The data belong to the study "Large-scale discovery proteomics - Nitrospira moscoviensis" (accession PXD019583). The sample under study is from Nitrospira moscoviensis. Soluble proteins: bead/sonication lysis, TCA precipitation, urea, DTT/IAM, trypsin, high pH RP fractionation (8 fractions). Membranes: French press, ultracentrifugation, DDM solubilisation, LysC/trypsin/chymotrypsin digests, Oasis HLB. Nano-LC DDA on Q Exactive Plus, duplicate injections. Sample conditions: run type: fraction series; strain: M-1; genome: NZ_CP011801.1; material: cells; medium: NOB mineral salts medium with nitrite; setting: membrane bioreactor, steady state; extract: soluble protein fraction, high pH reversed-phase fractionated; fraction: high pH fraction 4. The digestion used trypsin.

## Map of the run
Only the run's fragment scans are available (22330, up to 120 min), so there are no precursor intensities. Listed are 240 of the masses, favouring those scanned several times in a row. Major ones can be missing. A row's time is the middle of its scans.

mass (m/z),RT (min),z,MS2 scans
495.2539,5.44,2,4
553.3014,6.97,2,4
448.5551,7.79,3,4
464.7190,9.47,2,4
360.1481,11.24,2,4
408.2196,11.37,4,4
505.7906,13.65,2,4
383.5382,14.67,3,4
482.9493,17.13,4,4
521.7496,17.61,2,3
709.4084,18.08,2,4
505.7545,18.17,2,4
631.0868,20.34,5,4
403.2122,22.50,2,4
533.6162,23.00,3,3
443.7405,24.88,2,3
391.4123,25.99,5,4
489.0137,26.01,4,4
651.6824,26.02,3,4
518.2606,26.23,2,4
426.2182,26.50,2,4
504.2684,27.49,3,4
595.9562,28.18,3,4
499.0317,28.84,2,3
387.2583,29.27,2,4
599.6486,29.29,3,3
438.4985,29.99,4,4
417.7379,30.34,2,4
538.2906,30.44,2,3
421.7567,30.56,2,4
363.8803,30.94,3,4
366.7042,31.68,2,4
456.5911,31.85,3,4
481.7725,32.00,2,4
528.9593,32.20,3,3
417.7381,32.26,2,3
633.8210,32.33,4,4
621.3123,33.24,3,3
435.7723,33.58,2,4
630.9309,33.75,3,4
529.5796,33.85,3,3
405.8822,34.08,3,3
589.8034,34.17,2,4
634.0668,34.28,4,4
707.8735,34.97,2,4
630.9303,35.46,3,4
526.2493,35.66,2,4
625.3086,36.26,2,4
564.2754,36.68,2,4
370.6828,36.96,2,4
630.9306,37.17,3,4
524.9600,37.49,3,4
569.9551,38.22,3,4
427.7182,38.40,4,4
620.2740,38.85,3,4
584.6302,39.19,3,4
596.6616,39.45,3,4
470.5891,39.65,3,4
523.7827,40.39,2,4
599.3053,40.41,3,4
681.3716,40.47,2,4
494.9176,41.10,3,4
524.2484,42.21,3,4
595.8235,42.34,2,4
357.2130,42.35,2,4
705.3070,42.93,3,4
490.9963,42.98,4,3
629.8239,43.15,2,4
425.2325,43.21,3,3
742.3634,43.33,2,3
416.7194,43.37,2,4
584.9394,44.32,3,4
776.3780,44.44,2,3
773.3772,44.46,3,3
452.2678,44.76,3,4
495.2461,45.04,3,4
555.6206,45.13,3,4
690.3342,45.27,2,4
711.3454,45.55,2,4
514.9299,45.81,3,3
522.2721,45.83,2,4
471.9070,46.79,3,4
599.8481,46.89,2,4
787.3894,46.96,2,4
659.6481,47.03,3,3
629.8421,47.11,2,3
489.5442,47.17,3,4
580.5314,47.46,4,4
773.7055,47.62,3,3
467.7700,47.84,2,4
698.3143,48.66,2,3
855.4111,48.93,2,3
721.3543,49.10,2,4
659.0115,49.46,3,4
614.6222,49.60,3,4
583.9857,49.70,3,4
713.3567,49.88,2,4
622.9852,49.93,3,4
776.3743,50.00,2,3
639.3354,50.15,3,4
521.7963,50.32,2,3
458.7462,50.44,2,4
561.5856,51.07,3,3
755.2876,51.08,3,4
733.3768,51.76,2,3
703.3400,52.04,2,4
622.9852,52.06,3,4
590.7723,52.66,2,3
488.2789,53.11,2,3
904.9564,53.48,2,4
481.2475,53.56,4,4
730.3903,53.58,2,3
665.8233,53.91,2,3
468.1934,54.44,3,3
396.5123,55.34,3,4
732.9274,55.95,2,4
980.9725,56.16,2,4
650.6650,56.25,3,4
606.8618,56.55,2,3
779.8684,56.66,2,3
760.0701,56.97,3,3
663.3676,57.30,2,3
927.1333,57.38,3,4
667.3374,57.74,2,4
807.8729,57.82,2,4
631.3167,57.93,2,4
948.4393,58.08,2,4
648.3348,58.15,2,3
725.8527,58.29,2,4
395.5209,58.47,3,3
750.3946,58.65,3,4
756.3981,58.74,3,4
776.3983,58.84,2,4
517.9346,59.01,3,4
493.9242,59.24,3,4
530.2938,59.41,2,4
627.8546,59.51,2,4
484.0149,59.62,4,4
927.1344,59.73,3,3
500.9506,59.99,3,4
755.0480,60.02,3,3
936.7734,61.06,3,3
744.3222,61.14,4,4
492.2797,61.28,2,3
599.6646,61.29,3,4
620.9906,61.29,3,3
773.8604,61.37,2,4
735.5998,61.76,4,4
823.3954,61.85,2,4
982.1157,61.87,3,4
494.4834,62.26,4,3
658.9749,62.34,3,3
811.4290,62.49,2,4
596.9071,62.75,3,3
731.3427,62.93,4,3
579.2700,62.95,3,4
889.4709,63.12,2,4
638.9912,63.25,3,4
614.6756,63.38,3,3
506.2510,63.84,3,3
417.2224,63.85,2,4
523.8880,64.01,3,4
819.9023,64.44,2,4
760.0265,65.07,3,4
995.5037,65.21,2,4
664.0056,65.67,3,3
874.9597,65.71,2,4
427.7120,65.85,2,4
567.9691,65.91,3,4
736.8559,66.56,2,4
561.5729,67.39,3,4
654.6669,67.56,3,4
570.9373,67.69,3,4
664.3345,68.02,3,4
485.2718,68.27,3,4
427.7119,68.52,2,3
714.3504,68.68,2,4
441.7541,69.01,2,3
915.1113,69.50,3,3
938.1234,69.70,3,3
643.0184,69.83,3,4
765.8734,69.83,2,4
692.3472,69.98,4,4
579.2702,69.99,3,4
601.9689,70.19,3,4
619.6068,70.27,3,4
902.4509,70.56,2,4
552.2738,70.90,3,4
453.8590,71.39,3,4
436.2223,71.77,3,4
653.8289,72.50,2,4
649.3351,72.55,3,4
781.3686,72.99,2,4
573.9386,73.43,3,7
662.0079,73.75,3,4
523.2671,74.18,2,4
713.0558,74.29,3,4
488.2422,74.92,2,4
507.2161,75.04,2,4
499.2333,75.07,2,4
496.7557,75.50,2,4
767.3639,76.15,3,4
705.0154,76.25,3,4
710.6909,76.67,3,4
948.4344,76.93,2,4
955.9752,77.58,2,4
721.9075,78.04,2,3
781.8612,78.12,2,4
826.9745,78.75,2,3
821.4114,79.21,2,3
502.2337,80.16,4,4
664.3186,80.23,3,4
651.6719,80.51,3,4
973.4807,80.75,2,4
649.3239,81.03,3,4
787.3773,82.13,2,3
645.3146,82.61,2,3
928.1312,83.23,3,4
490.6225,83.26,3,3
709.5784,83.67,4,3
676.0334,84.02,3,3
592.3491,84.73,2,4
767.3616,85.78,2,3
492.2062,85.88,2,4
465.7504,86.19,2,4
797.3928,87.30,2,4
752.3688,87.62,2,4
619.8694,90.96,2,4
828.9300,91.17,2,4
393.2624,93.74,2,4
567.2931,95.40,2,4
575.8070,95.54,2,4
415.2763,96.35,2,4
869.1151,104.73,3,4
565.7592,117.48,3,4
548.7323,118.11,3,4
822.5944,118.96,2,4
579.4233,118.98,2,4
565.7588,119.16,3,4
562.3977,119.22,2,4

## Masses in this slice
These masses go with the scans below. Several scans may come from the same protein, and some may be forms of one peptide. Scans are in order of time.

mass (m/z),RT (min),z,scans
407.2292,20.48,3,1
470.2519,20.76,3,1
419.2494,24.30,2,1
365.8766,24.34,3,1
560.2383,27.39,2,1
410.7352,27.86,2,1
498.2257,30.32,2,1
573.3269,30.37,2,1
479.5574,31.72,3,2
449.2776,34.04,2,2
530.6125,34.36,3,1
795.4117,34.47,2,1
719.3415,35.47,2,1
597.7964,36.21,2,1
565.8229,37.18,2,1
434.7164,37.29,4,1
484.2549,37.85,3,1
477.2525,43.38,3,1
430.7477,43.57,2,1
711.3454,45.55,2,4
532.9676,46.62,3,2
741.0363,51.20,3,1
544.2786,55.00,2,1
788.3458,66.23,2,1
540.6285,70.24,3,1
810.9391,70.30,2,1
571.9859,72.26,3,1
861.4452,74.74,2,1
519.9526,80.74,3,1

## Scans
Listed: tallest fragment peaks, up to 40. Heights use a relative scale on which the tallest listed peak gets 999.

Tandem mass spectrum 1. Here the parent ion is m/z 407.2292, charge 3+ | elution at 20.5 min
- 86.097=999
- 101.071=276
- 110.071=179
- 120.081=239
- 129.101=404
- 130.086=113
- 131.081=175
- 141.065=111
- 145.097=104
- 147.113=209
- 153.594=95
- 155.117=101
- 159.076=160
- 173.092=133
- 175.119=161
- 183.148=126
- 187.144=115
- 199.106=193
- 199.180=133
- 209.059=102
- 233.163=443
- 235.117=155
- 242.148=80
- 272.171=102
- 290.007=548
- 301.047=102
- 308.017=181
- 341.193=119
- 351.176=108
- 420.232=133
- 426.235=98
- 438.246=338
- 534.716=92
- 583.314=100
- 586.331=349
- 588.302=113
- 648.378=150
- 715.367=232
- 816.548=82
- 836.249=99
First choice: GTATLQPIPHGK, probable
From: TonB C-terminal domain-containing protein (NITMOv2_4545, A0A0K2GJ92)
Peak assignments:
* 147.113 = y1 +K
* 341.193 = y3 +HG
* 438.246 = y4 +P
* 648.378 = y6 +PI
* 159.076 = b2 +GT
* 129.101 = y1-H2O
* 130.086 = y1-NH3
* 420.232 = y4-H2O
* 141.065 = b2-H2O
* 426.235 = b5-H2O
* 131.081 = a2
* 86.097 = imm. L/I
* 101.071 = imm. Q
* 110.071 = imm. H

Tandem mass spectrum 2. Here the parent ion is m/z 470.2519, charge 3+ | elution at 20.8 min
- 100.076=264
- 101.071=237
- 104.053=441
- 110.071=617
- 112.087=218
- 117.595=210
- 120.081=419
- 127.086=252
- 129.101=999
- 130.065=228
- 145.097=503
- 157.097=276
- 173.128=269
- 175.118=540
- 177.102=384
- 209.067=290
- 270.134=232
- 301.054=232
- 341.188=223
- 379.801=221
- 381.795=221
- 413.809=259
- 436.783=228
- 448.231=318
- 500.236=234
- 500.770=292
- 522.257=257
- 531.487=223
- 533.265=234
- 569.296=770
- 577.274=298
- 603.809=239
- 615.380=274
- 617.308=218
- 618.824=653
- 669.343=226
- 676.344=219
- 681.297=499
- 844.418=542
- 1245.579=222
First choice: ATVHRPAVEAMAR, confident
From: asparagine synthase (glutamine-hydrolyzing) (NITMOv2_3390, A0A0K2GGN6)
Peak assignments:
* 175.118 = y1 +R
* 448.231 = y4 +AMA
* 577.274 = y5 +E
* 676.344 = y6 +V
* 844.418 = y8 +PA
* 500.770 = y9^2 +R
* 569.296 = y10^2 +H
* 618.824 = y11^2 +V
* 145.097 = a2
* 104.053 = imm. M
* 110.071 = imm. H
* 112.087 = imm. R-NH3

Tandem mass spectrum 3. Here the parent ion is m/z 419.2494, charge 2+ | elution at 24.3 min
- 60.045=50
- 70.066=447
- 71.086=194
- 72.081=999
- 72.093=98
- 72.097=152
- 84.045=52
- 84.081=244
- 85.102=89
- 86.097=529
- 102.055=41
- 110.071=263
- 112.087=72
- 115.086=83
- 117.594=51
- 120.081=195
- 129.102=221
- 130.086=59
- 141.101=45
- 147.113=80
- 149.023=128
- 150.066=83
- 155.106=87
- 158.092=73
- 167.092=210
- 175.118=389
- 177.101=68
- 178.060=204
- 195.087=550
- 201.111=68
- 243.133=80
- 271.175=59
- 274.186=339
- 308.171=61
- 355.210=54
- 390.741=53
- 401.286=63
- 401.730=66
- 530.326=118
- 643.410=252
First choice: GHLELLR, confident
From: Cobyrinate a,c-diamide synthase (cobB, A0A0K2GAQ6)
Peak assignments:
* 175.118 = y1 +R
* 401.286 = y3 +LL
* 530.326 = y4 +E
* 643.410 = y5 +L
* 390.741 = y6^2 +H
* 195.087 = b2 +GH
* 308.171 = b3 +L
* 158.092 = y1-NH3
* 271.175 = y2-NH3
* 167.092 = a2
* 84.045 = imm. E-H2O
* 86.097 = imm. L/I
* 102.055 = imm. E
* 110.071 = imm. H
* 112.087 = imm. R-NH3

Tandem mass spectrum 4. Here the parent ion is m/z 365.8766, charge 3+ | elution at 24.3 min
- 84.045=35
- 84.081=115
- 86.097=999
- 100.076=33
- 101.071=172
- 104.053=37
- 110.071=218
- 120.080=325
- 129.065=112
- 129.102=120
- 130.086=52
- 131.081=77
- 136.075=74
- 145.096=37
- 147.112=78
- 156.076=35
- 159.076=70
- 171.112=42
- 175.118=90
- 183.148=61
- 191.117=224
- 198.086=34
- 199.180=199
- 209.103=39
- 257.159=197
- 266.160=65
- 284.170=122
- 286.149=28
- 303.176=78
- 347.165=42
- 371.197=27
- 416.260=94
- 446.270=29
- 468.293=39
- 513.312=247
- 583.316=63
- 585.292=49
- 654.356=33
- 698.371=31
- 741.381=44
First choice: LIGASADAIHK, confident
From: Carbamoyl phosphate synthase large chain (carB, A0A0K2GFT3)
Peak assignments:
* 147.112 = y1 +K
* 284.170 = y2 +H
* 468.293 = y4 +AI
* 583.316 = y5 +D
* 654.356 = y6 +A
* 741.381 = y7 +S
* 371.197 = y7^2
* 129.102 = y1-H2O
* 130.086 = y1-NH3
* 266.160 = y2-H2O
* 199.180 = a2
* 101.071 = int GA-CO
* 129.065 = int GA
* 131.081 = int AS-CO
* 159.076 = int AS
* 171.112 = int IG
* 84.081 = imm. K-NH3
* 86.097 = imm. L/I
* 110.071 = imm. H

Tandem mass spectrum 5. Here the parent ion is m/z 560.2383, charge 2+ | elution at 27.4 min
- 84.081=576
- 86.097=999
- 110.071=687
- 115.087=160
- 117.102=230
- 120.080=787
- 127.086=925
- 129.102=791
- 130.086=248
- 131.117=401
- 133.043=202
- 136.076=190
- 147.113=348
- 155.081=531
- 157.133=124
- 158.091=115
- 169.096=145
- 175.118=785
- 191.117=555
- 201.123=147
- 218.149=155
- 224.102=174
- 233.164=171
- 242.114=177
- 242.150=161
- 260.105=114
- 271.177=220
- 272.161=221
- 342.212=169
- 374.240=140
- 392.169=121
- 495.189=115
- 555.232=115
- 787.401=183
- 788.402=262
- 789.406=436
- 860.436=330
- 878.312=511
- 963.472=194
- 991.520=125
First choice: LQC[Carbamidomethyl]YYC[Carbamidomethyl]GR, confident
From: Uncharacterized protein (NITMOv2_4087, A0A0K2GHZ4)
Peak assignments:
* 175.118 = y1 +R
* 392.169 = y3 +C[Carbamidomethyl]G
* 555.232 = y4 +Y
* 242.150 = b2 +LQ
* 158.091 = y1-NH3
* 86.097 = imm. L/I
* 133.043 = imm. C(cam)
* 136.076 = imm. Y

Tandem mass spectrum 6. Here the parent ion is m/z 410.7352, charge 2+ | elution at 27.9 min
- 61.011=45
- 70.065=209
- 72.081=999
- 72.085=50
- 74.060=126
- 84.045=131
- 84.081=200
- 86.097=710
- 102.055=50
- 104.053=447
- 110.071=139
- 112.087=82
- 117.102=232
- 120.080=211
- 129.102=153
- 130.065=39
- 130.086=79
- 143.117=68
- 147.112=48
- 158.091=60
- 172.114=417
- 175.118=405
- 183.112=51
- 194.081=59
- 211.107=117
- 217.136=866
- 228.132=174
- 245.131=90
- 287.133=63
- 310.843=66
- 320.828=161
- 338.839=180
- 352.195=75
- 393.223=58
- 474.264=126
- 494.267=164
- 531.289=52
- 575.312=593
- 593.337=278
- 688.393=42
First choice: VQVTFAR, confident
From: TonB C-terminal domain-containing protein (NITMOv2_4545, A0A0K2GJ92)
Peak assignments:
* 175.118 = y1 +R
* 393.223 = y3 +FA
* 494.267 = y4 +T
* 593.337 = y5 +V
* 228.132 = b2 +VQ
* 575.312 = b5 +VTF
* 158.091 = y1-NH3
* 352.195 = y6-H2O^2
* 211.107 = b2-NH3
* 72.081 = imm. V
* 74.060 = imm. T
* 84.045 = imm. Q-NH3
* 112.087 = imm. R-NH3
* 120.080 = imm. F

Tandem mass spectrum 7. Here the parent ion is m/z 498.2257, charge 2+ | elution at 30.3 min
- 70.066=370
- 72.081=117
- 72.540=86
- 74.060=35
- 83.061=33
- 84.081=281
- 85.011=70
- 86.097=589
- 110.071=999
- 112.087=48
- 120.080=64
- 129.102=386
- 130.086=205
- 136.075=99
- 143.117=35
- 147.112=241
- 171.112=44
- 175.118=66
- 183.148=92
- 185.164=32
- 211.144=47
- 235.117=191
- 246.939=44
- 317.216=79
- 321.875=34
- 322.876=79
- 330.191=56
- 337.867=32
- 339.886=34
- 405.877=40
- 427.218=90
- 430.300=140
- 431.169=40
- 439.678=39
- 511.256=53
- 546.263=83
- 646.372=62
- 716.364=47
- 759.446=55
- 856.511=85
First choice: no reliable match

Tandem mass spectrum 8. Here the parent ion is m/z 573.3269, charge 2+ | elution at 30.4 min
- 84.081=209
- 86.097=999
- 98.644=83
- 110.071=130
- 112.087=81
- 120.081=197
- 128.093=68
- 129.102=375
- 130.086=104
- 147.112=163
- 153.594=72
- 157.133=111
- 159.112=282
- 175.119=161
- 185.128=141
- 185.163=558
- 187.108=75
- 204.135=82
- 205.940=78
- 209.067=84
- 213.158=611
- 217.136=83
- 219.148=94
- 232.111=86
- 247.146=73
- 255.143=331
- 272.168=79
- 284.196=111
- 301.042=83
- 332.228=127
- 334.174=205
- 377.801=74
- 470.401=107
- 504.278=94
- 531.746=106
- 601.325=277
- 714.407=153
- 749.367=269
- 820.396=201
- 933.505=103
First choice: LVIAGTSSNVGK, probable
From: Cobyrinate a,c-diamide synthase (cobB, A0A0K2GAQ6)
Peak assignments:
* 147.112 = y1 +K
* 204.135 = y2 +G
* 504.278 = y5 +SNV
* 749.367 = y8 +GTS
* 933.505 = y10 +IA
* 213.158 = b2 +LV
* 129.102 = y1-H2O
* 130.086 = y1-NH3
* 187.108 = y2-NH3
* 185.163 = a2
* 157.133 = int IA-CO
* 185.128 = int IA
* 284.196 = int VIA
* 84.081 = imm. K-NH3
* 86.097 = imm. L/I

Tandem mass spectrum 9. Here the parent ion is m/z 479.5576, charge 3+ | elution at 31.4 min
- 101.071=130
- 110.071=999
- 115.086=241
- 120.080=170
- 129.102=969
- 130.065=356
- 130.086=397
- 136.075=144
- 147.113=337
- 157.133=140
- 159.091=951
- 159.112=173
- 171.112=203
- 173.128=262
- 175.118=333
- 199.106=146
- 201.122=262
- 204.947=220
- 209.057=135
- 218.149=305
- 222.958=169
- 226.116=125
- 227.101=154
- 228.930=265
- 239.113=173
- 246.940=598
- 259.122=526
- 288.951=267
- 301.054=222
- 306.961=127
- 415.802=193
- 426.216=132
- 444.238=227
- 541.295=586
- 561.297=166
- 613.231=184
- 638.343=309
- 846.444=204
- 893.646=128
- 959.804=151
First choice: HTEMNWPPPEAK, confident
From: Uncharacterized protein (NITMOv2_4087, A0A0K2GHZ4)
Peak assignments:
* 147.113 = y1 +K
* 218.149 = y2 +A
* 444.238 = y4 +PE
* 541.295 = y5 +P
* 638.343 = y6 +P
* 239.113 = b2 +HT
* 613.231 = b5 +EMN
* 129.102 = y1-H2O
* 130.086 = y1-NH3
* 201.122 = y2-NH3
* 199.106 = int PE-CO
* 227.101 = int PE
* 110.071 = imm. H
* 159.091 = imm. W

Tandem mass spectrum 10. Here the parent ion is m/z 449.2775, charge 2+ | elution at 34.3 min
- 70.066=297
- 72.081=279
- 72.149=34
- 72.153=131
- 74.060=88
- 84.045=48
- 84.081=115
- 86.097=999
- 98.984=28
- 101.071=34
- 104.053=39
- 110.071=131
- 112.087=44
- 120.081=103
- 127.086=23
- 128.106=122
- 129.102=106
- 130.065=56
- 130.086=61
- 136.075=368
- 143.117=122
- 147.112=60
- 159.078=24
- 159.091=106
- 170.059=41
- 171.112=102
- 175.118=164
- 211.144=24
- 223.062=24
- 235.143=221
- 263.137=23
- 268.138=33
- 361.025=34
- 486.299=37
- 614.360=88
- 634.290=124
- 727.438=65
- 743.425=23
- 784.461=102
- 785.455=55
First choice: LGIQRPLT, confident
From: Transcriptional regulator, NifA subfamily, Fis Family (NITMOv2_4005, A0A0K2GHP8)
Peak assignments:
* 486.299 = y4
* 614.360 = y5 +Q
* 727.438 = y6 +I
* 784.461 = y7 +G
* 171.112 = b2 +LG
* 235.143 = y4-NH3^2
* 143.117 = a2
* 211.144 = int PL
* 70.066 = imm. P
* 74.060 = imm. T
* 84.045 = imm. Q-NH3
* 86.097 = imm. L/I
* 101.071 = imm. Q
* 112.087 = imm. R-NH3

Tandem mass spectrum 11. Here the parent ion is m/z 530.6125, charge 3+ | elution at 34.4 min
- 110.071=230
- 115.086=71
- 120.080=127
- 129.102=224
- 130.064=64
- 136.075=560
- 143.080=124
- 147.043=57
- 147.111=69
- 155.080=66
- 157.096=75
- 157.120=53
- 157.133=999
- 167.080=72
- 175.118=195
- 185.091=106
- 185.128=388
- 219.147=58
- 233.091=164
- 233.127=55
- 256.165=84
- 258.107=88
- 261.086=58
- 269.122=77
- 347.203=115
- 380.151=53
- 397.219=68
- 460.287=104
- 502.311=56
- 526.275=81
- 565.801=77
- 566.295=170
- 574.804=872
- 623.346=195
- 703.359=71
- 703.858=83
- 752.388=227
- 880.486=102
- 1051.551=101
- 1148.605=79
First choice: ALAADPGNKEYLATR, confident
From: Sulfatase-modifying factor enzyme-like domain-containing protein (NITMOv2_0132, A0A0K2G7I8)
Peak assignments:
* 175.118 = y1 +R
* 347.203 = y3 +AT
* 460.287 = y4 +L
* 623.346 = y5 +Y
* 752.388 = y6 +E
* 880.486 = y7 +K
* 1051.551 = y9 +GN
* 526.275 = y9^2
* 1148.605 = y10 +P
* 574.804 = y10^2
* 703.359 = y13^2 +AAD
* 185.128 = b2 +AL
* 256.165 = b3 +A
* 565.801 = y10-H2O^2
* 566.295 = y10-NH3^2
* 157.133 = a2
* 115.086 = int AA-CO
* 143.080 = int AA
* 155.080 = int PG
* 258.107 = int AAD
* 269.122 = int PGN
* 397.219 = int PGNK
* 136.075 = imm. Y
* 703.858 = y13^2 13C

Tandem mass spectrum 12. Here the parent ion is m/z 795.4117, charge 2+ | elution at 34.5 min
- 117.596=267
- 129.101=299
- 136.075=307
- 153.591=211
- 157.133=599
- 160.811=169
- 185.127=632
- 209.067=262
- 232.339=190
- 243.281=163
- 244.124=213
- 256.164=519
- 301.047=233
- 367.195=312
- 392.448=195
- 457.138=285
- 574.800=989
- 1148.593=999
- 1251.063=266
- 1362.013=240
Same neutral mass as scan 11, in a different charge state and at about the same time. Recurring here: scan 11's b2, b3, y10 and y10^2.
First choice: ALAADPGNKEYLATR, possible
From: Sulfatase-modifying factor enzyme-like domain-containing protein (NITMOv2_0132, A0A0K2G7I8), if the peptide is right
Peak assignments:
* 1148.593 = y10
* 574.800 = y10^2
* 185.127 = b2 +AL
* 256.164 = b3 +A
* 157.133 = a2
* 136.075 = imm. Y

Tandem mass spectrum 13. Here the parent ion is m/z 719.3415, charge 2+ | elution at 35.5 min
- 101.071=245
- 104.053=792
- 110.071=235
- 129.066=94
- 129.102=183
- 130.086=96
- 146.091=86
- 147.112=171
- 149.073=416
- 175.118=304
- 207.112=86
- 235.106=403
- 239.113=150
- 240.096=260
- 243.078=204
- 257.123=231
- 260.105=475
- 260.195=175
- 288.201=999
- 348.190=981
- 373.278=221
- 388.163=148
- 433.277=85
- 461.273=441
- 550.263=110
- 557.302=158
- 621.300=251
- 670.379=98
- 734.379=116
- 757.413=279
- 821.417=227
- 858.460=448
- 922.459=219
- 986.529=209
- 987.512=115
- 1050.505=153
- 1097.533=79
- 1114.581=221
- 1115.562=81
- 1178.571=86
First choice: MQQQTSIAM[Oxidation]DIR, confident
From: Putative RsbT co-antagonist protein rsbRA (NITMOv2_2687, A0A0K2GE18)
Peak assignments:
* 175.118 = y1 +R
* 288.201 = y2 +I
* 550.263 = y4 +M[Oxidation]D
* 621.300 = y5 +A
* 734.379 = y6 +I
* 821.417 = y7 +S
* 922.459 = y8 +T
* 1050.505 = y9 +Q
* 1178.571 = y10 +Q
* 260.105 = b2 +MQ
* 388.163 = b3 +Q
* 557.302 = y5-CH4SO
* 757.413 = y7-CH4SO
* 858.460 = y8-CH4SO
* 1114.581 = y10-CH4SO
* 243.078 = b2-NH3
* 101.071 = imm. Q
* 104.053 = imm. M

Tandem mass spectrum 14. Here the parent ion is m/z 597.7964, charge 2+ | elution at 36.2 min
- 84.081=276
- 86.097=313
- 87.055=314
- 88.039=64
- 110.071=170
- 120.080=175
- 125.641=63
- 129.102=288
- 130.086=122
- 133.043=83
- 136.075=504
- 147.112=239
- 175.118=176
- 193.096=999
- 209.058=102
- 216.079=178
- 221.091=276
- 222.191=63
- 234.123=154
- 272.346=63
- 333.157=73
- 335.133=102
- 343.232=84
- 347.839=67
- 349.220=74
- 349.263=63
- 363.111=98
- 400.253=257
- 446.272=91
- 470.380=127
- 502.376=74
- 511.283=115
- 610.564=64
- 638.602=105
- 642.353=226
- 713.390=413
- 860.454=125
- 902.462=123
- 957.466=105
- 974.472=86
First choice: GYNFANQGPVK, confident
From: Sulfatase-modifying factor enzyme-like domain-containing protein (NITMOv2_0132, A0A0K2G7I8)
Peak assignments:
* 147.112 = y1 +K
* 343.232 = y3 +PV
* 400.253 = y4 +G
* 642.353 = y6 +NQ
* 713.390 = y7 +A
* 860.454 = y8 +F
* 221.091 = b2 +GY
* 335.133 = b3 +N
* 129.102 = y1-H2O
* 130.086 = y1-NH3
* 511.283 = y5-NH3
* 957.466 = y9-NH3
* 193.096 = a2
* 333.157 = int NFA
* 84.081 = imm. K-NH3
* 87.055 = imm. N
* 120.080 = imm. F
* 136.075 = imm. Y

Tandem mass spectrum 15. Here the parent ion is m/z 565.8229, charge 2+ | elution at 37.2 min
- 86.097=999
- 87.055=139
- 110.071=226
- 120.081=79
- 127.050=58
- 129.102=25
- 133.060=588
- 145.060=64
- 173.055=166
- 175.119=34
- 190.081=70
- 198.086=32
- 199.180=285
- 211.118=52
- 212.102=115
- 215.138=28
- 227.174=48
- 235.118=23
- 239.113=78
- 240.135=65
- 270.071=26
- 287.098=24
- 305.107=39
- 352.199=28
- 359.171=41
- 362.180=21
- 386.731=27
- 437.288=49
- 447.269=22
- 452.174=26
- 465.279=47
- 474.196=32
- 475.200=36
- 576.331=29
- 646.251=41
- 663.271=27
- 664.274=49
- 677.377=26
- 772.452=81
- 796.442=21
First choice: GSLTPVSLQTK, probable
From: Putative Transcriptional regulator, Crp/Fnr family (NITMOv2_3278, A0A0K2GFE2)
Peak assignments:
* 576.331 = y5
* 772.452 = y7 +PV
* 386.731 = y7^2
* 145.060 = b2 +GS
* 129.102 = y1-H2O
* 127.050 = b2-H2O
* 240.135 = b3-H2O
* 86.097 = imm. L/I

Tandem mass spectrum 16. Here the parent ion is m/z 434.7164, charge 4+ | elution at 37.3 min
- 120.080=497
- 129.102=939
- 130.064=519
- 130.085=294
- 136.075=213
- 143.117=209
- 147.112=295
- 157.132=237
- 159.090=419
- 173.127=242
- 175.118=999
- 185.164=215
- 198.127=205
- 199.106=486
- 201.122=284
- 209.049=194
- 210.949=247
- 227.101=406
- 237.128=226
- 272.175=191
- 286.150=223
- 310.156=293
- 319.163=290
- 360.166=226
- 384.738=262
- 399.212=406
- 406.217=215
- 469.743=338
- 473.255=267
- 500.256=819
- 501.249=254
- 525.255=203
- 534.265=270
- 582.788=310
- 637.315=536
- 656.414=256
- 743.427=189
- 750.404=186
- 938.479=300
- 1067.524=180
First choice: GGSWLAPETSLHTSHR, confident
From: Sulfatase-modifying factor enzyme-like domain-containing protein (NITMOv2_0132, A0A0K2G7I8)
Peak assignments:
* 175.118 = y1 +R
* 399.212 = y3 +SH
* 500.256 = y4 +T
* 637.315 = y5 +H
* 319.163 = y5^2
* 750.404 = y6 +L
* 938.479 = y8 +TS
* 469.743 = y8^2
* 1067.524 = y9 +E
* 534.265 = y9^2
* 582.788 = y10^2 +P
* 501.249 = b5
* 310.156 = y5-H2O^2
* 525.255 = y9-H2O^2
* 173.127 = int SL-CO
* 199.106 = int PE-CO
* 201.122 = int SL
* 227.101 = int PE
* 159.090 = imm. W

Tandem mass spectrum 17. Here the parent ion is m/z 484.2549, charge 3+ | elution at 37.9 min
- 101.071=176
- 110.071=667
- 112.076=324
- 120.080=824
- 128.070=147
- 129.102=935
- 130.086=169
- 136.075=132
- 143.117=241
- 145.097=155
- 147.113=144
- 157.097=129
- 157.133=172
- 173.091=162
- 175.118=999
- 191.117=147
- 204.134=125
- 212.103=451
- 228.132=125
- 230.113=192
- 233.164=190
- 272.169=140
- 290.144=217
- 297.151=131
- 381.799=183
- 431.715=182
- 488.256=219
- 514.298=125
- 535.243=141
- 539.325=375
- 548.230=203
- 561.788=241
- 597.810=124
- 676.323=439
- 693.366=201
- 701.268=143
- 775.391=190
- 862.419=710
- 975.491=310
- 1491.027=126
First choice: VGTAFISVKEEDR, confident
From: Carbamoyl phosphate synthase large chain (carB, A0A0K2GFT3)
Peak assignments:
* 175.118 = y1 +R
* 290.144 = y2 +D
* 548.230 = y4 +EE
* 676.323 = y5 +K
* 775.391 = y6 +V
* 862.419 = y7 +S
* 431.715 = y7^2
* 488.256 = y8^2 +I
* 561.788 = y9^2 +F
* 157.097 = b2 +VG
* 129.102 = a2
* 145.097 = int TA-CO
* 173.091 = int TA
* 212.103 = int GTA-H2O
* 230.113 = int GTA
* 120.080 = imm. F

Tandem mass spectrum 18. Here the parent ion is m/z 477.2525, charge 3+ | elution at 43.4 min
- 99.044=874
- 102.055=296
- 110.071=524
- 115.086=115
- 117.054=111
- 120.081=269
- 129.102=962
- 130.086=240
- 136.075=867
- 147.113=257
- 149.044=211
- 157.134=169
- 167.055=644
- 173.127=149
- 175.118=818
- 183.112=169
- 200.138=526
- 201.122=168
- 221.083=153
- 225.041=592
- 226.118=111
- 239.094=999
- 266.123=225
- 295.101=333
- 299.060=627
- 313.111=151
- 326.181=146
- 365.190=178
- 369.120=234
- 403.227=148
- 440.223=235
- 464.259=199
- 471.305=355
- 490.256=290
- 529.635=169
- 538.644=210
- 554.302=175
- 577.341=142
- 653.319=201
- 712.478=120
First choice: HQVVLEAYSIDR, confident
From: Sulfatase-modifying factor enzyme-like domain-containing protein (NITMOv2_0132, A0A0K2G7I8)
Peak assignments:
* 175.118 = y1 +R
* 403.227 = y3 +ID
* 490.256 = y4 +S
* 653.319 = y5 +Y
* 266.123 = b2 +HQ
* 365.190 = b3 +V
* 464.259 = b4 +V
* 577.341 = b5 +L
* 102.055 = imm. E
* 110.071 = imm. H
* 136.075 = imm. Y

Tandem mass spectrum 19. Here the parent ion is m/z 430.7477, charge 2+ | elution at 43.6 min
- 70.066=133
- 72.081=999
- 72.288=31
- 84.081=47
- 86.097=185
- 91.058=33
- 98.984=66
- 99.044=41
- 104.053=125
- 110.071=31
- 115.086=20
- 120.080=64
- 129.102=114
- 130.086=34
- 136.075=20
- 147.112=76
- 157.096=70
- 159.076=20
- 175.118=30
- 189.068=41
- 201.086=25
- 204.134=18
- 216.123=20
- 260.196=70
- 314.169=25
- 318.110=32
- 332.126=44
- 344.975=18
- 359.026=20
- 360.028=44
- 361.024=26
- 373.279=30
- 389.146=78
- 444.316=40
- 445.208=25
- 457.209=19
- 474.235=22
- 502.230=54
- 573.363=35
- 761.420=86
First choice: VGMEALIK, confident
From: Mercuric transport protein periplasmic component (merP, A0A0K2GAJ4)
Peak assignments:
* 147.112 = y1 +K
* 260.196 = y2 +I
* 373.279 = y3 +L
* 444.316 = y4 +A
* 573.363 = y5 +E
* 761.420 = y7 +GM
* 157.096 = b2 +VG
* 130.086 = y1-NH3
* 129.102 = a2
* 189.068 = int GM
* 201.086 = int EA
* 314.169 = int EAL
* 318.110 = int GME
* 332.126 = int MEA
* 389.146 = int GMEA
* 445.208 = int MEAL
* 72.081 = imm. V
* 84.081 = imm. K-NH3
* 86.097 = imm. L/I
* 104.053 = imm. M

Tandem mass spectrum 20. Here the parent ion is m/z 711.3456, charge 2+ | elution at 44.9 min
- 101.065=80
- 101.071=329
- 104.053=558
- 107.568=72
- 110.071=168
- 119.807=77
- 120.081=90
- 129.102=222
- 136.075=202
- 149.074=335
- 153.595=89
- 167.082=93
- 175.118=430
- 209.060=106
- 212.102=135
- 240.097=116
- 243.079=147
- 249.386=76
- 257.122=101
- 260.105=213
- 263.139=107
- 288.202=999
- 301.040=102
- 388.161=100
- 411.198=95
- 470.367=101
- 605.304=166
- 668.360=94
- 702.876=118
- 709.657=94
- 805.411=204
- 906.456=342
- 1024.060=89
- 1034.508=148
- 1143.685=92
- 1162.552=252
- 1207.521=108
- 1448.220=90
Compared with scan 13, the neutral mass is about 15.99 Da lighter. Shared peaks include scan 13's b2, b3, y1 and y2. Moved by the same mass: scan 13's y5 to 605.304, y7 to 805.411, y8 to 906.456.
First choice: MQQQTSIAMDIR, confident
From: Putative RsbT co-antagonist protein rsbRA (NITMOv2_2687, A0A0K2GE18)
Peak assignments:
* 175.118 = y1 +R
* 288.202 = y2 +I
* 605.304 = y5 +AMD
* 805.411 = y7 +SI
* 906.456 = y8 +T
* 260.105 = b2 +MQ
* 388.161 = b3 +Q
* 243.079 = b2-NH3
* 257.122 = int QQ
* 101.071 = imm. Q
* 104.053 = imm. M

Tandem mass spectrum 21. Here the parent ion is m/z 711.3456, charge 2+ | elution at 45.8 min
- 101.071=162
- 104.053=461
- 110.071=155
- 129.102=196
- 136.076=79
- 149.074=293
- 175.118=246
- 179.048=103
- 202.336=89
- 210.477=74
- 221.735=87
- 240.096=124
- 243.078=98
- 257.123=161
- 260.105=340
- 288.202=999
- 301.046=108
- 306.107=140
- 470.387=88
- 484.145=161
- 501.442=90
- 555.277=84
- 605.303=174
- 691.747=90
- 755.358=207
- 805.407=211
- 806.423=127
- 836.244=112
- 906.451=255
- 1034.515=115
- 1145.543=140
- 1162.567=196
The same precursor as scan 20. The peaks in common include scan 20's b2, y1, y2 and y5.
First choice: MQQQTSIAMDIR, probable
From: Putative RsbT co-antagonist protein rsbRA (NITMOv2_2687, A0A0K2GE18)
Peak assignments:
* 175.118 = y1 +R
* 288.202 = y2 +I
* 605.303 = y5 +AMD
* 1034.515 = y9
* 260.105 = b2 +MQ
* 1145.543 = y10-NH3
* 243.078 = b2-NH3
* 257.123 = int QQ
* 101.071 = imm. Q
* 104.053 = imm. M

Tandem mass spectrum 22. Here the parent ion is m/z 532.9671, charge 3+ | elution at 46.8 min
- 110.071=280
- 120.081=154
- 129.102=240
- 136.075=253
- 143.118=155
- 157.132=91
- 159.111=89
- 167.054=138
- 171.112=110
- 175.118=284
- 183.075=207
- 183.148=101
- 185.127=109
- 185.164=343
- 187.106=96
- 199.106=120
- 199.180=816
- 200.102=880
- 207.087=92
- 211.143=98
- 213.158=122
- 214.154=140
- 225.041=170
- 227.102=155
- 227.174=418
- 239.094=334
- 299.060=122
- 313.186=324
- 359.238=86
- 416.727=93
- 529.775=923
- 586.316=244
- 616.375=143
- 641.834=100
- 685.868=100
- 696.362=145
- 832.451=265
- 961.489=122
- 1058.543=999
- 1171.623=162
First choice: ILAQLPESEKEALR, confident
From: Putative Transcriptional regulator, Crp/Fnr family (NITMOv2_3278, A0A0K2GFE2)
Peak assignments:
* 175.118 = y1 +R
* 359.238 = y3 +AL
* 616.375 = y5 +KE
* 832.451 = y7 +SE
* 416.727 = y7^2
* 961.489 = y8 +E
* 1058.543 = y9 +P
* 529.775 = y9^2
* 1171.623 = y10 +L
* 586.316 = y10^2
* 685.868 = y12^2 +AQ
* 227.174 = b2 +IL
* 641.834 = y11-NH3^2
* 199.180 = a2
* 157.132 = int LA-CO
* 183.148 = int LP-CO
* 185.127 = int LA
* 199.106 = int PE-CO
* 200.102 = int AQ
* 211.143 = int LP
* 227.102 = int PE
* 313.186 = int LAQ

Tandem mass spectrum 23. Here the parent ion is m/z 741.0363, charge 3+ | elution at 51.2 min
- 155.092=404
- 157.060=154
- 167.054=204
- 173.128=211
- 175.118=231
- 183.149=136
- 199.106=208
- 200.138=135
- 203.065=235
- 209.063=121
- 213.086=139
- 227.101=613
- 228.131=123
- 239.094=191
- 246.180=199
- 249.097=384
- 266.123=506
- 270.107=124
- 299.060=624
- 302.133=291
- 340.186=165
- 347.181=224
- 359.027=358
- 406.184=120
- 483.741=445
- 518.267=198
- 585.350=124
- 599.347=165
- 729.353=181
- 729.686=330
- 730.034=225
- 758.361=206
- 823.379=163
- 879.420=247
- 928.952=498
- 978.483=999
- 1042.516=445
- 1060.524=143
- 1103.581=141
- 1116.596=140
First choice: HQVVLEAYSIDRYEASNAR, probable
From: Sulfatase-modifying factor enzyme-like domain-containing protein (NITMOv2_0132, A0A0K2G7I8)
Peak assignments:
* 175.118 = y1 +R
* 518.267 = y5
* 483.741 = y8^2 +RYE
* 758.361 = y13^2
* 879.420 = y15^2 +LE
* 928.952 = y16^2 +V
* 978.483 = y17^2 +V
* 1042.516 = y18^2 +Q
* 266.123 = b2 +HQ
* 249.097 = b2-NH3
* 347.181 = b3-H2O
* 200.138 = int QV-CO
* 228.131 = int QV

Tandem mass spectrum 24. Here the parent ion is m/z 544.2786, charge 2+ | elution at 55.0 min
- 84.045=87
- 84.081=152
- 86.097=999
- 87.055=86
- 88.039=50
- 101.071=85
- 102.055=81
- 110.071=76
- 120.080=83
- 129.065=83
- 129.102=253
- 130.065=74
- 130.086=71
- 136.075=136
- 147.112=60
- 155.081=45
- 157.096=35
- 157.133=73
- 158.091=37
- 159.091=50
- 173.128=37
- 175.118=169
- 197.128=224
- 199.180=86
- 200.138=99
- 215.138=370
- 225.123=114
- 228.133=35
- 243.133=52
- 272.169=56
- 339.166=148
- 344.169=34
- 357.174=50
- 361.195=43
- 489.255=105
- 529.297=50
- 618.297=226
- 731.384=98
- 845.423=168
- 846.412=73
First choice: EINIEQWR, confident
From: Conserved exported protein (NITMOv2_1358, A0A0K2G9Y7)
Peak assignments:
* 175.118 = y1 +R
* 361.195 = y2 +W
* 489.255 = y3 +Q
* 618.297 = y4 +E
* 731.384 = y5 +I
* 845.423 = y6 +N
* 243.133 = b2 +EI
* 357.174 = b3 +N
* 158.091 = y1-NH3
* 344.169 = y2-NH3
* 225.123 = b2-H2O
* 339.166 = b3-H2O
* 102.055 = a1
* 215.138 = a2
* 200.138 = int IN-CO
* 228.133 = int IN
* 84.045 = imm. E-H2O
* 86.097 = imm. L/I
* 87.055 = imm. N
* 101.071 = imm. Q
* 159.091 = imm. W

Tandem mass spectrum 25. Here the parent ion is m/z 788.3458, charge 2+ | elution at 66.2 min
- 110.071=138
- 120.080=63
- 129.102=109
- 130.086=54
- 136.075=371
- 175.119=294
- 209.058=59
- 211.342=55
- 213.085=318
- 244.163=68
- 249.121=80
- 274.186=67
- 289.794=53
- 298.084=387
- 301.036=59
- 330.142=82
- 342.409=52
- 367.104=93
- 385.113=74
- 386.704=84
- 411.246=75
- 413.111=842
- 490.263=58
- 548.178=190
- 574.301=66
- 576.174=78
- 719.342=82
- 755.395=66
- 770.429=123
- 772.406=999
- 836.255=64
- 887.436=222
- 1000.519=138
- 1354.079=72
First choice: C[Pyro-carbamidomethyl]GPDYLDPTYHVR, likely
From: Cobyrinate a,c-diamide synthase (cobB, A0A0K2GAQ6), if the peptide is right
Peak assignments:
* 175.119 = y1 +R
* 274.186 = y2 +V
* 411.246 = y3 +H
* 574.301 = y4 +Y
* 772.406 = y6 +PT
* 386.704 = y6^2
* 887.436 = y7 +D
* 1000.519 = y8 +L
* 298.084 = b3 +C[Pyro-carbamidomethyl]GP
* 413.111 = b4 +D
* 576.174 = b5 +Y
* 385.113 = a4
* 548.178 = a5
* 213.085 = int PD
* 110.071 = imm. H
* 136.075 = imm. Y

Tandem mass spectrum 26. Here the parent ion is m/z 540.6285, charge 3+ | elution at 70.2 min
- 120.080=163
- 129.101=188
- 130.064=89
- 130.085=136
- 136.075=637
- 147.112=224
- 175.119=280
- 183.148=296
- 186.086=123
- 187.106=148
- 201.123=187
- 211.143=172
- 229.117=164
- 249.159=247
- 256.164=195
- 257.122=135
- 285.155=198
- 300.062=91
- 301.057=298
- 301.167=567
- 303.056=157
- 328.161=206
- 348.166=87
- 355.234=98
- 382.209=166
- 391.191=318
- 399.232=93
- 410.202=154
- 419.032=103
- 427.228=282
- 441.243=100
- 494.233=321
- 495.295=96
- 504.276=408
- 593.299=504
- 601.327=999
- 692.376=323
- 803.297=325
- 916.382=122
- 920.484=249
First choice: DLQHVVLDVPLSER, confident
From: Putative periplasmic serine endoprotease DegP-like (NITMOv2_2058, A0A0K2GC01)
Peak assignments:
* 175.119 = y1 +R
* 391.191 = y3 +SE
* 504.276 = y4 +L
* 601.327 = y5 +P
* 301.167 = y5^2
* 229.117 = b2 +DL
* 494.233 = b4 +QH
* 593.299 = b5 +V
* 692.376 = b6 +V
* 920.484 = b8 +LD
* 201.123 = a2
* 183.148 = int PL-CO
* 211.143 = int PL

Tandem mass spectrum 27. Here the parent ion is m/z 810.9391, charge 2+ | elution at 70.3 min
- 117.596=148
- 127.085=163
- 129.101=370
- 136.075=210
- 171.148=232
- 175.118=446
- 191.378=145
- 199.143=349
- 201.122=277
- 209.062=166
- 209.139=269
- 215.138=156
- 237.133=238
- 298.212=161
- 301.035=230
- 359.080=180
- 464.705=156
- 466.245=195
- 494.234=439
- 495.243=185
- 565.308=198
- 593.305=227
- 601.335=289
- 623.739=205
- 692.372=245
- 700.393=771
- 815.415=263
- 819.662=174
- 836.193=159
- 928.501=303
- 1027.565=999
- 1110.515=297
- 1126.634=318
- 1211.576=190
First choice: DLQHVVLDVPLSER selected as M+1, confident
From: Putative periplasmic serine endoprotease DegP-like (NITMOv2_2058, A0A0K2GC01)
Peak assignments:
* 175.118 = y1 +R
* 601.335 = y5
* 700.393 = y6 +V
* 815.415 = y7 +D
* 928.501 = y8 +L
* 1027.565 = y9 +V
* 1126.634 = y10 +V
* 494.234 = b4
* 593.305 = b5 +V
* 692.372 = b6 +V
* 201.122 = a2
* 565.308 = a5
* 171.148 = int VV-CO
* 199.143 = int VV
* 209.139 = int HV-CO
* 237.133 = int HV

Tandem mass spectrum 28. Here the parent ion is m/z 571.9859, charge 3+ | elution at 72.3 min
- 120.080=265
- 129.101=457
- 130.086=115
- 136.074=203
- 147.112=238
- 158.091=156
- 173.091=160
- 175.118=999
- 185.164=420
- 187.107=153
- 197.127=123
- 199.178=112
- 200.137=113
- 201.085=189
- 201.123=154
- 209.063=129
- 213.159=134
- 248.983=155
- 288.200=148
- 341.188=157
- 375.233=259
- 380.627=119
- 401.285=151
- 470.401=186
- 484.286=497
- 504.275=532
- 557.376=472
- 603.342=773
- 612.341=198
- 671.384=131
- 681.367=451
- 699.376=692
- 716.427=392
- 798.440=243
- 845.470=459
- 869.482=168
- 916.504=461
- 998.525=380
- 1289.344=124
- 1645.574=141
First choice: RVLDQSVAEIVETVR, confident
From: Small ribosomal subunit protein uS10 (rpsJ, A0A0K2G9K4)
Peak assignments:
* 175.118 = y1 +R
* 375.233 = y3 +TV
* 504.275 = y4 +E
* 603.342 = y5 +V
* 716.427 = y6 +I
* 845.470 = y7 +E
* 916.504 = y8 +A
* 484.286 = b4
* 612.341 = b5 +Q
* 699.376 = b6 +S
* 798.440 = b7 +V
* 869.482 = b8 +A
* 998.525 = b9 +E
* 158.091 = y1-NH3
* 120.080 = b2-NH3^2
* 681.367 = b6-H2O
* 341.188 = b6-H2O^2
* 671.384 = a6
* 173.091 = int AE-CO
* 185.164 = int VL-CO
* 187.107 = int SV
* 201.085 = int AE
* 201.123 = int TV
* 213.159 = int VL

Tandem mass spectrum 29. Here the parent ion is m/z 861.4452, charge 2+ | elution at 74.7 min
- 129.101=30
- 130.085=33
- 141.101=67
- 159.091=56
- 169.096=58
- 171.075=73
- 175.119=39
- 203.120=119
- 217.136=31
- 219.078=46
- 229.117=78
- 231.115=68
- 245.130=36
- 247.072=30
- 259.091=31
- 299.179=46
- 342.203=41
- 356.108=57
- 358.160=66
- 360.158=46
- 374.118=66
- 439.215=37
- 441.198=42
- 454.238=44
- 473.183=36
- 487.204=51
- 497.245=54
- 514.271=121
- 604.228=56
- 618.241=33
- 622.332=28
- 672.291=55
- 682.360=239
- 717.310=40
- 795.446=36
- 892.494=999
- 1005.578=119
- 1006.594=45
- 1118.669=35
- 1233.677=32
First choice: MVEEDLLPLPAPGQGR, confident
From: TonB C-terminal domain-containing protein (NITMOv2_4545, A0A0K2GJ92)
Peak assignments:
* 175.119 = y1 +R
* 514.271 = y5
* 682.360 = y7 +PA
* 795.446 = y8 +L
* 892.494 = y9 +P
* 1005.578 = y10 +L
* 1118.669 = y11 +L
* 1233.677 = y12 +D
* 231.115 = b2 +MV
* 360.158 = b3 +E
* 604.228 = b5 +ED
* 717.310 = b6 +L
* 497.245 = y5-NH3
* 203.120 = a2
* 141.101 = int PA-CO
* 169.096 = int PA
* 229.117 = int VE
* 259.091 = int EE
* 342.203 = int DLL
* 356.108 = int EED-H2O
* 358.160 = int VEE
* 374.118 = int EED
* 473.183 = int VEED
* 487.204 = int EEDL

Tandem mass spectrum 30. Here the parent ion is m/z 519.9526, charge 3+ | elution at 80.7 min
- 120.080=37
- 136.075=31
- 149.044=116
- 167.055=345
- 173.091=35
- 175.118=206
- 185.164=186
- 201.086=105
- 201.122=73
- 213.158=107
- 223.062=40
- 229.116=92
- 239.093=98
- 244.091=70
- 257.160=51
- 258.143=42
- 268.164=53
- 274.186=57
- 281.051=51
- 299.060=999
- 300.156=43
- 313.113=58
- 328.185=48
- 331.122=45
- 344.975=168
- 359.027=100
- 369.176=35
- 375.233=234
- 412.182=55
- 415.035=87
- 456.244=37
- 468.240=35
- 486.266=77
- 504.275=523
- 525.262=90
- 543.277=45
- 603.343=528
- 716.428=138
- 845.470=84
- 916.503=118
Relative to scan 28, the neutral mass is about 156.10 Da lighter. Shared peaks include that scan's y1, y3, y4, y5, y6, y7 and y8. Moved by the same mass: scan 28's b4 to 328.185 (b3 here), b5 to 456.244 (b4 here), b6 to 543.277 (b5 here).
First choice: VLDQSVAEIVETVR, confident
From: Small ribosomal subunit protein uS10 (rpsJ, A0A0K2G9K4)
Peak assignments:
* 175.118 = y1 +R
* 274.186 = y2 +V
* 375.233 = y3 +T
* 504.275 = y4 +E
* 603.343 = y5 +V
* 716.428 = y6 +I
* 845.470 = y7 +E
* 916.503 = y8 +A
* 213.158 = b2 +VL
* 328.185 = b3 +D
* 456.244 = b4 +Q
* 543.277 = b5 +S
* 257.160 = y2-NH3
* 486.266 = y4-H2O
* 525.262 = b5-H2O
* 185.164 = a2
* 173.091 = int AE-CO
* 201.086 = int AE
* 201.122 = int TV
* 229.116 = int LD
* 244.091 = int DQ
* 258.143 = int SVA
* 300.156 = int VAE
* 313.113 = int DQS-H2O
* 331.122 = int DQS

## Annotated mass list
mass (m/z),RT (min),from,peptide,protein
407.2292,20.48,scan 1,GTATLQPIPHGK,TonB C-terminal domain-containing protein (A0A0K2GJ92)
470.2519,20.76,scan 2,ATVHRPAVEAMAR,asparagine synthase (glutamine-hydrolyzing) (A0A0K2GGN6)
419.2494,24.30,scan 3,GHLELLR,cobB
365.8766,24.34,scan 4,LIGASADAIHK,carB
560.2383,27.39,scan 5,LQC[Carbamidomethyl]YYC[Carbamidomethyl]GR,Uncharacterized protein (A0A0K2GHZ4)
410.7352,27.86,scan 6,VQVTFAR,TonB C-terminal domain-containing protein (A0A0K2GJ92)
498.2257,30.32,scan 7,unlabelled,-
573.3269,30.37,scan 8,LVIAGTSSNVGK,cobB
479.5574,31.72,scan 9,HTEMNWPPPEAK,Uncharacterized protein (A0A0K2GHZ4)
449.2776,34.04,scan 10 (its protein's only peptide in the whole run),LGIQRPLT,"Transcriptional regulator, NifA subfamily, Fis Family (A0A0K2GHP8) (rests on one peptide)"
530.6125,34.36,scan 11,ALAADPGNKEYLATR,Sulfatase-modifying factor enzyme-like domain-containing protein (A0A0K2G7I8)
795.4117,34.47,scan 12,ALAADPGNKEYLATR (uncertain),"Sulfatase-modifying factor enzyme-like domain-containing protein (A0A0K2G7I8), if the peptide is right"
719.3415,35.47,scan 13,MQQQTSIAM[Oxidation]DIR,Putative RsbT co-antagonist protein rsbRA (A0A0K2GE18)
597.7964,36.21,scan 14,GYNFANQGPVK,Sulfatase-modifying factor enzyme-like domain-containing protein (A0A0K2G7I8)
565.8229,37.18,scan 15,GSLTPVSLQTK,"Putative Transcriptional regulator, Crp/Fnr family (A0A0K2GFE2)"
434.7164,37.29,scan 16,GGSWLAPETSLHTSHR,Sulfatase-modifying factor enzyme-like domain-containing protein (A0A0K2G7I8)
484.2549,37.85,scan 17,VGTAFISVKEEDR,carB
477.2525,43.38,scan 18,HQVVLEAYSIDR,Sulfatase-modifying factor enzyme-like domain-containing protein (A0A0K2G7I8)
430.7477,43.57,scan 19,VGMEALIK,merP
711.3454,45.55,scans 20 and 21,MQQQTSIAMDIR,Putative RsbT co-antagonist protein rsbRA (A0A0K2GE18)
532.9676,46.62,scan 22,ILAQLPESEKEALR,"Putative Transcriptional regulator, Crp/Fnr family (A0A0K2GFE2)"
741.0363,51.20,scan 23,HQVVLEAYSIDRYEASNAR,Sulfatase-modifying factor enzyme-like domain-containing protein (A0A0K2G7I8)
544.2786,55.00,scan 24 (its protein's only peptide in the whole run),EINIEQWR,Conserved exported protein (A0A0K2G9Y7) (rests on one peptide)
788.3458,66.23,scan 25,C[Pyro-carbamidomethyl]GPDYLDPTYHVR (uncertain),"cobB, if the peptide is right"
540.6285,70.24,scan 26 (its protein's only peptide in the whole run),DLQHVVLDVPLSER,Putative periplasmic serine endoprotease DegP-like (A0A0K2GC01) (rests on one peptide)
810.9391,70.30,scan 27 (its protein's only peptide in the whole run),DLQHVVLDVPLSER selected as M+1,Putative periplasmic serine endoprotease DegP-like (A0A0K2GC01) (rests on one peptide)
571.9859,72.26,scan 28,RVLDQSVAEIVETVR,rpsJ
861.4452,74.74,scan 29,MVEEDLLPLPAPGQGR,TonB C-terminal domain-containing protein (A0A0K2GJ92)
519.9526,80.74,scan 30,VLDQSVAEIVETVR,rpsJ

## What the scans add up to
- Scans 1, 6 and 29: 3 peptides of TonB C-terminal domain-containing protein (NITMOv2_4545, A0A0K2GJ92). These scans cover residues 115-126, 136-142 and 203-218 of its 337 residues.
- Scans 3 and 8: 2 peptides of Cobyrinate a,c-diamide synthase (cobB, A0A0K2GAQ6). These scans cover residues 6-17 and 158-164 of its 458 residues. Scan 25 may belong here too.
- Scans 4 and 17: 2 peptides of Carbamoyl phosphate synthase large chain (carB, A0A0K2GFT3). These scans cover residues 115-125 and 952-964 of its 1084 residues.
- Scans 5 and 9: 2 peptides of Uncharacterized protein (NITMOv2_4087, A0A0K2GHZ4). These scans cover residues 114-133 of its 134 residues.
- Scans 11, 14, 16, 18 and 23: 5 peptides of Sulfatase-modifying factor enzyme-like domain-containing protein (NITMOv2_0132, A0A0K2G7I8). These scans cover residues 56-74, 209-219, 223-238 and 297-311 of its 321 residues. Scan 12 may belong here too.
- Scans 15 and 22: 2 peptides of Putative Transcriptional regulator, Crp/Fnr family (NITMOv2_3278, A0A0K2GFE2). These scans cover residues 10-34 of its 239 residues.
- Scans 28 and 30: 2 peptides of Small ribosomal subunit protein uS10 (rpsJ, A0A0K2G9K4). These scans cover residues 17-31 of its 103 residues.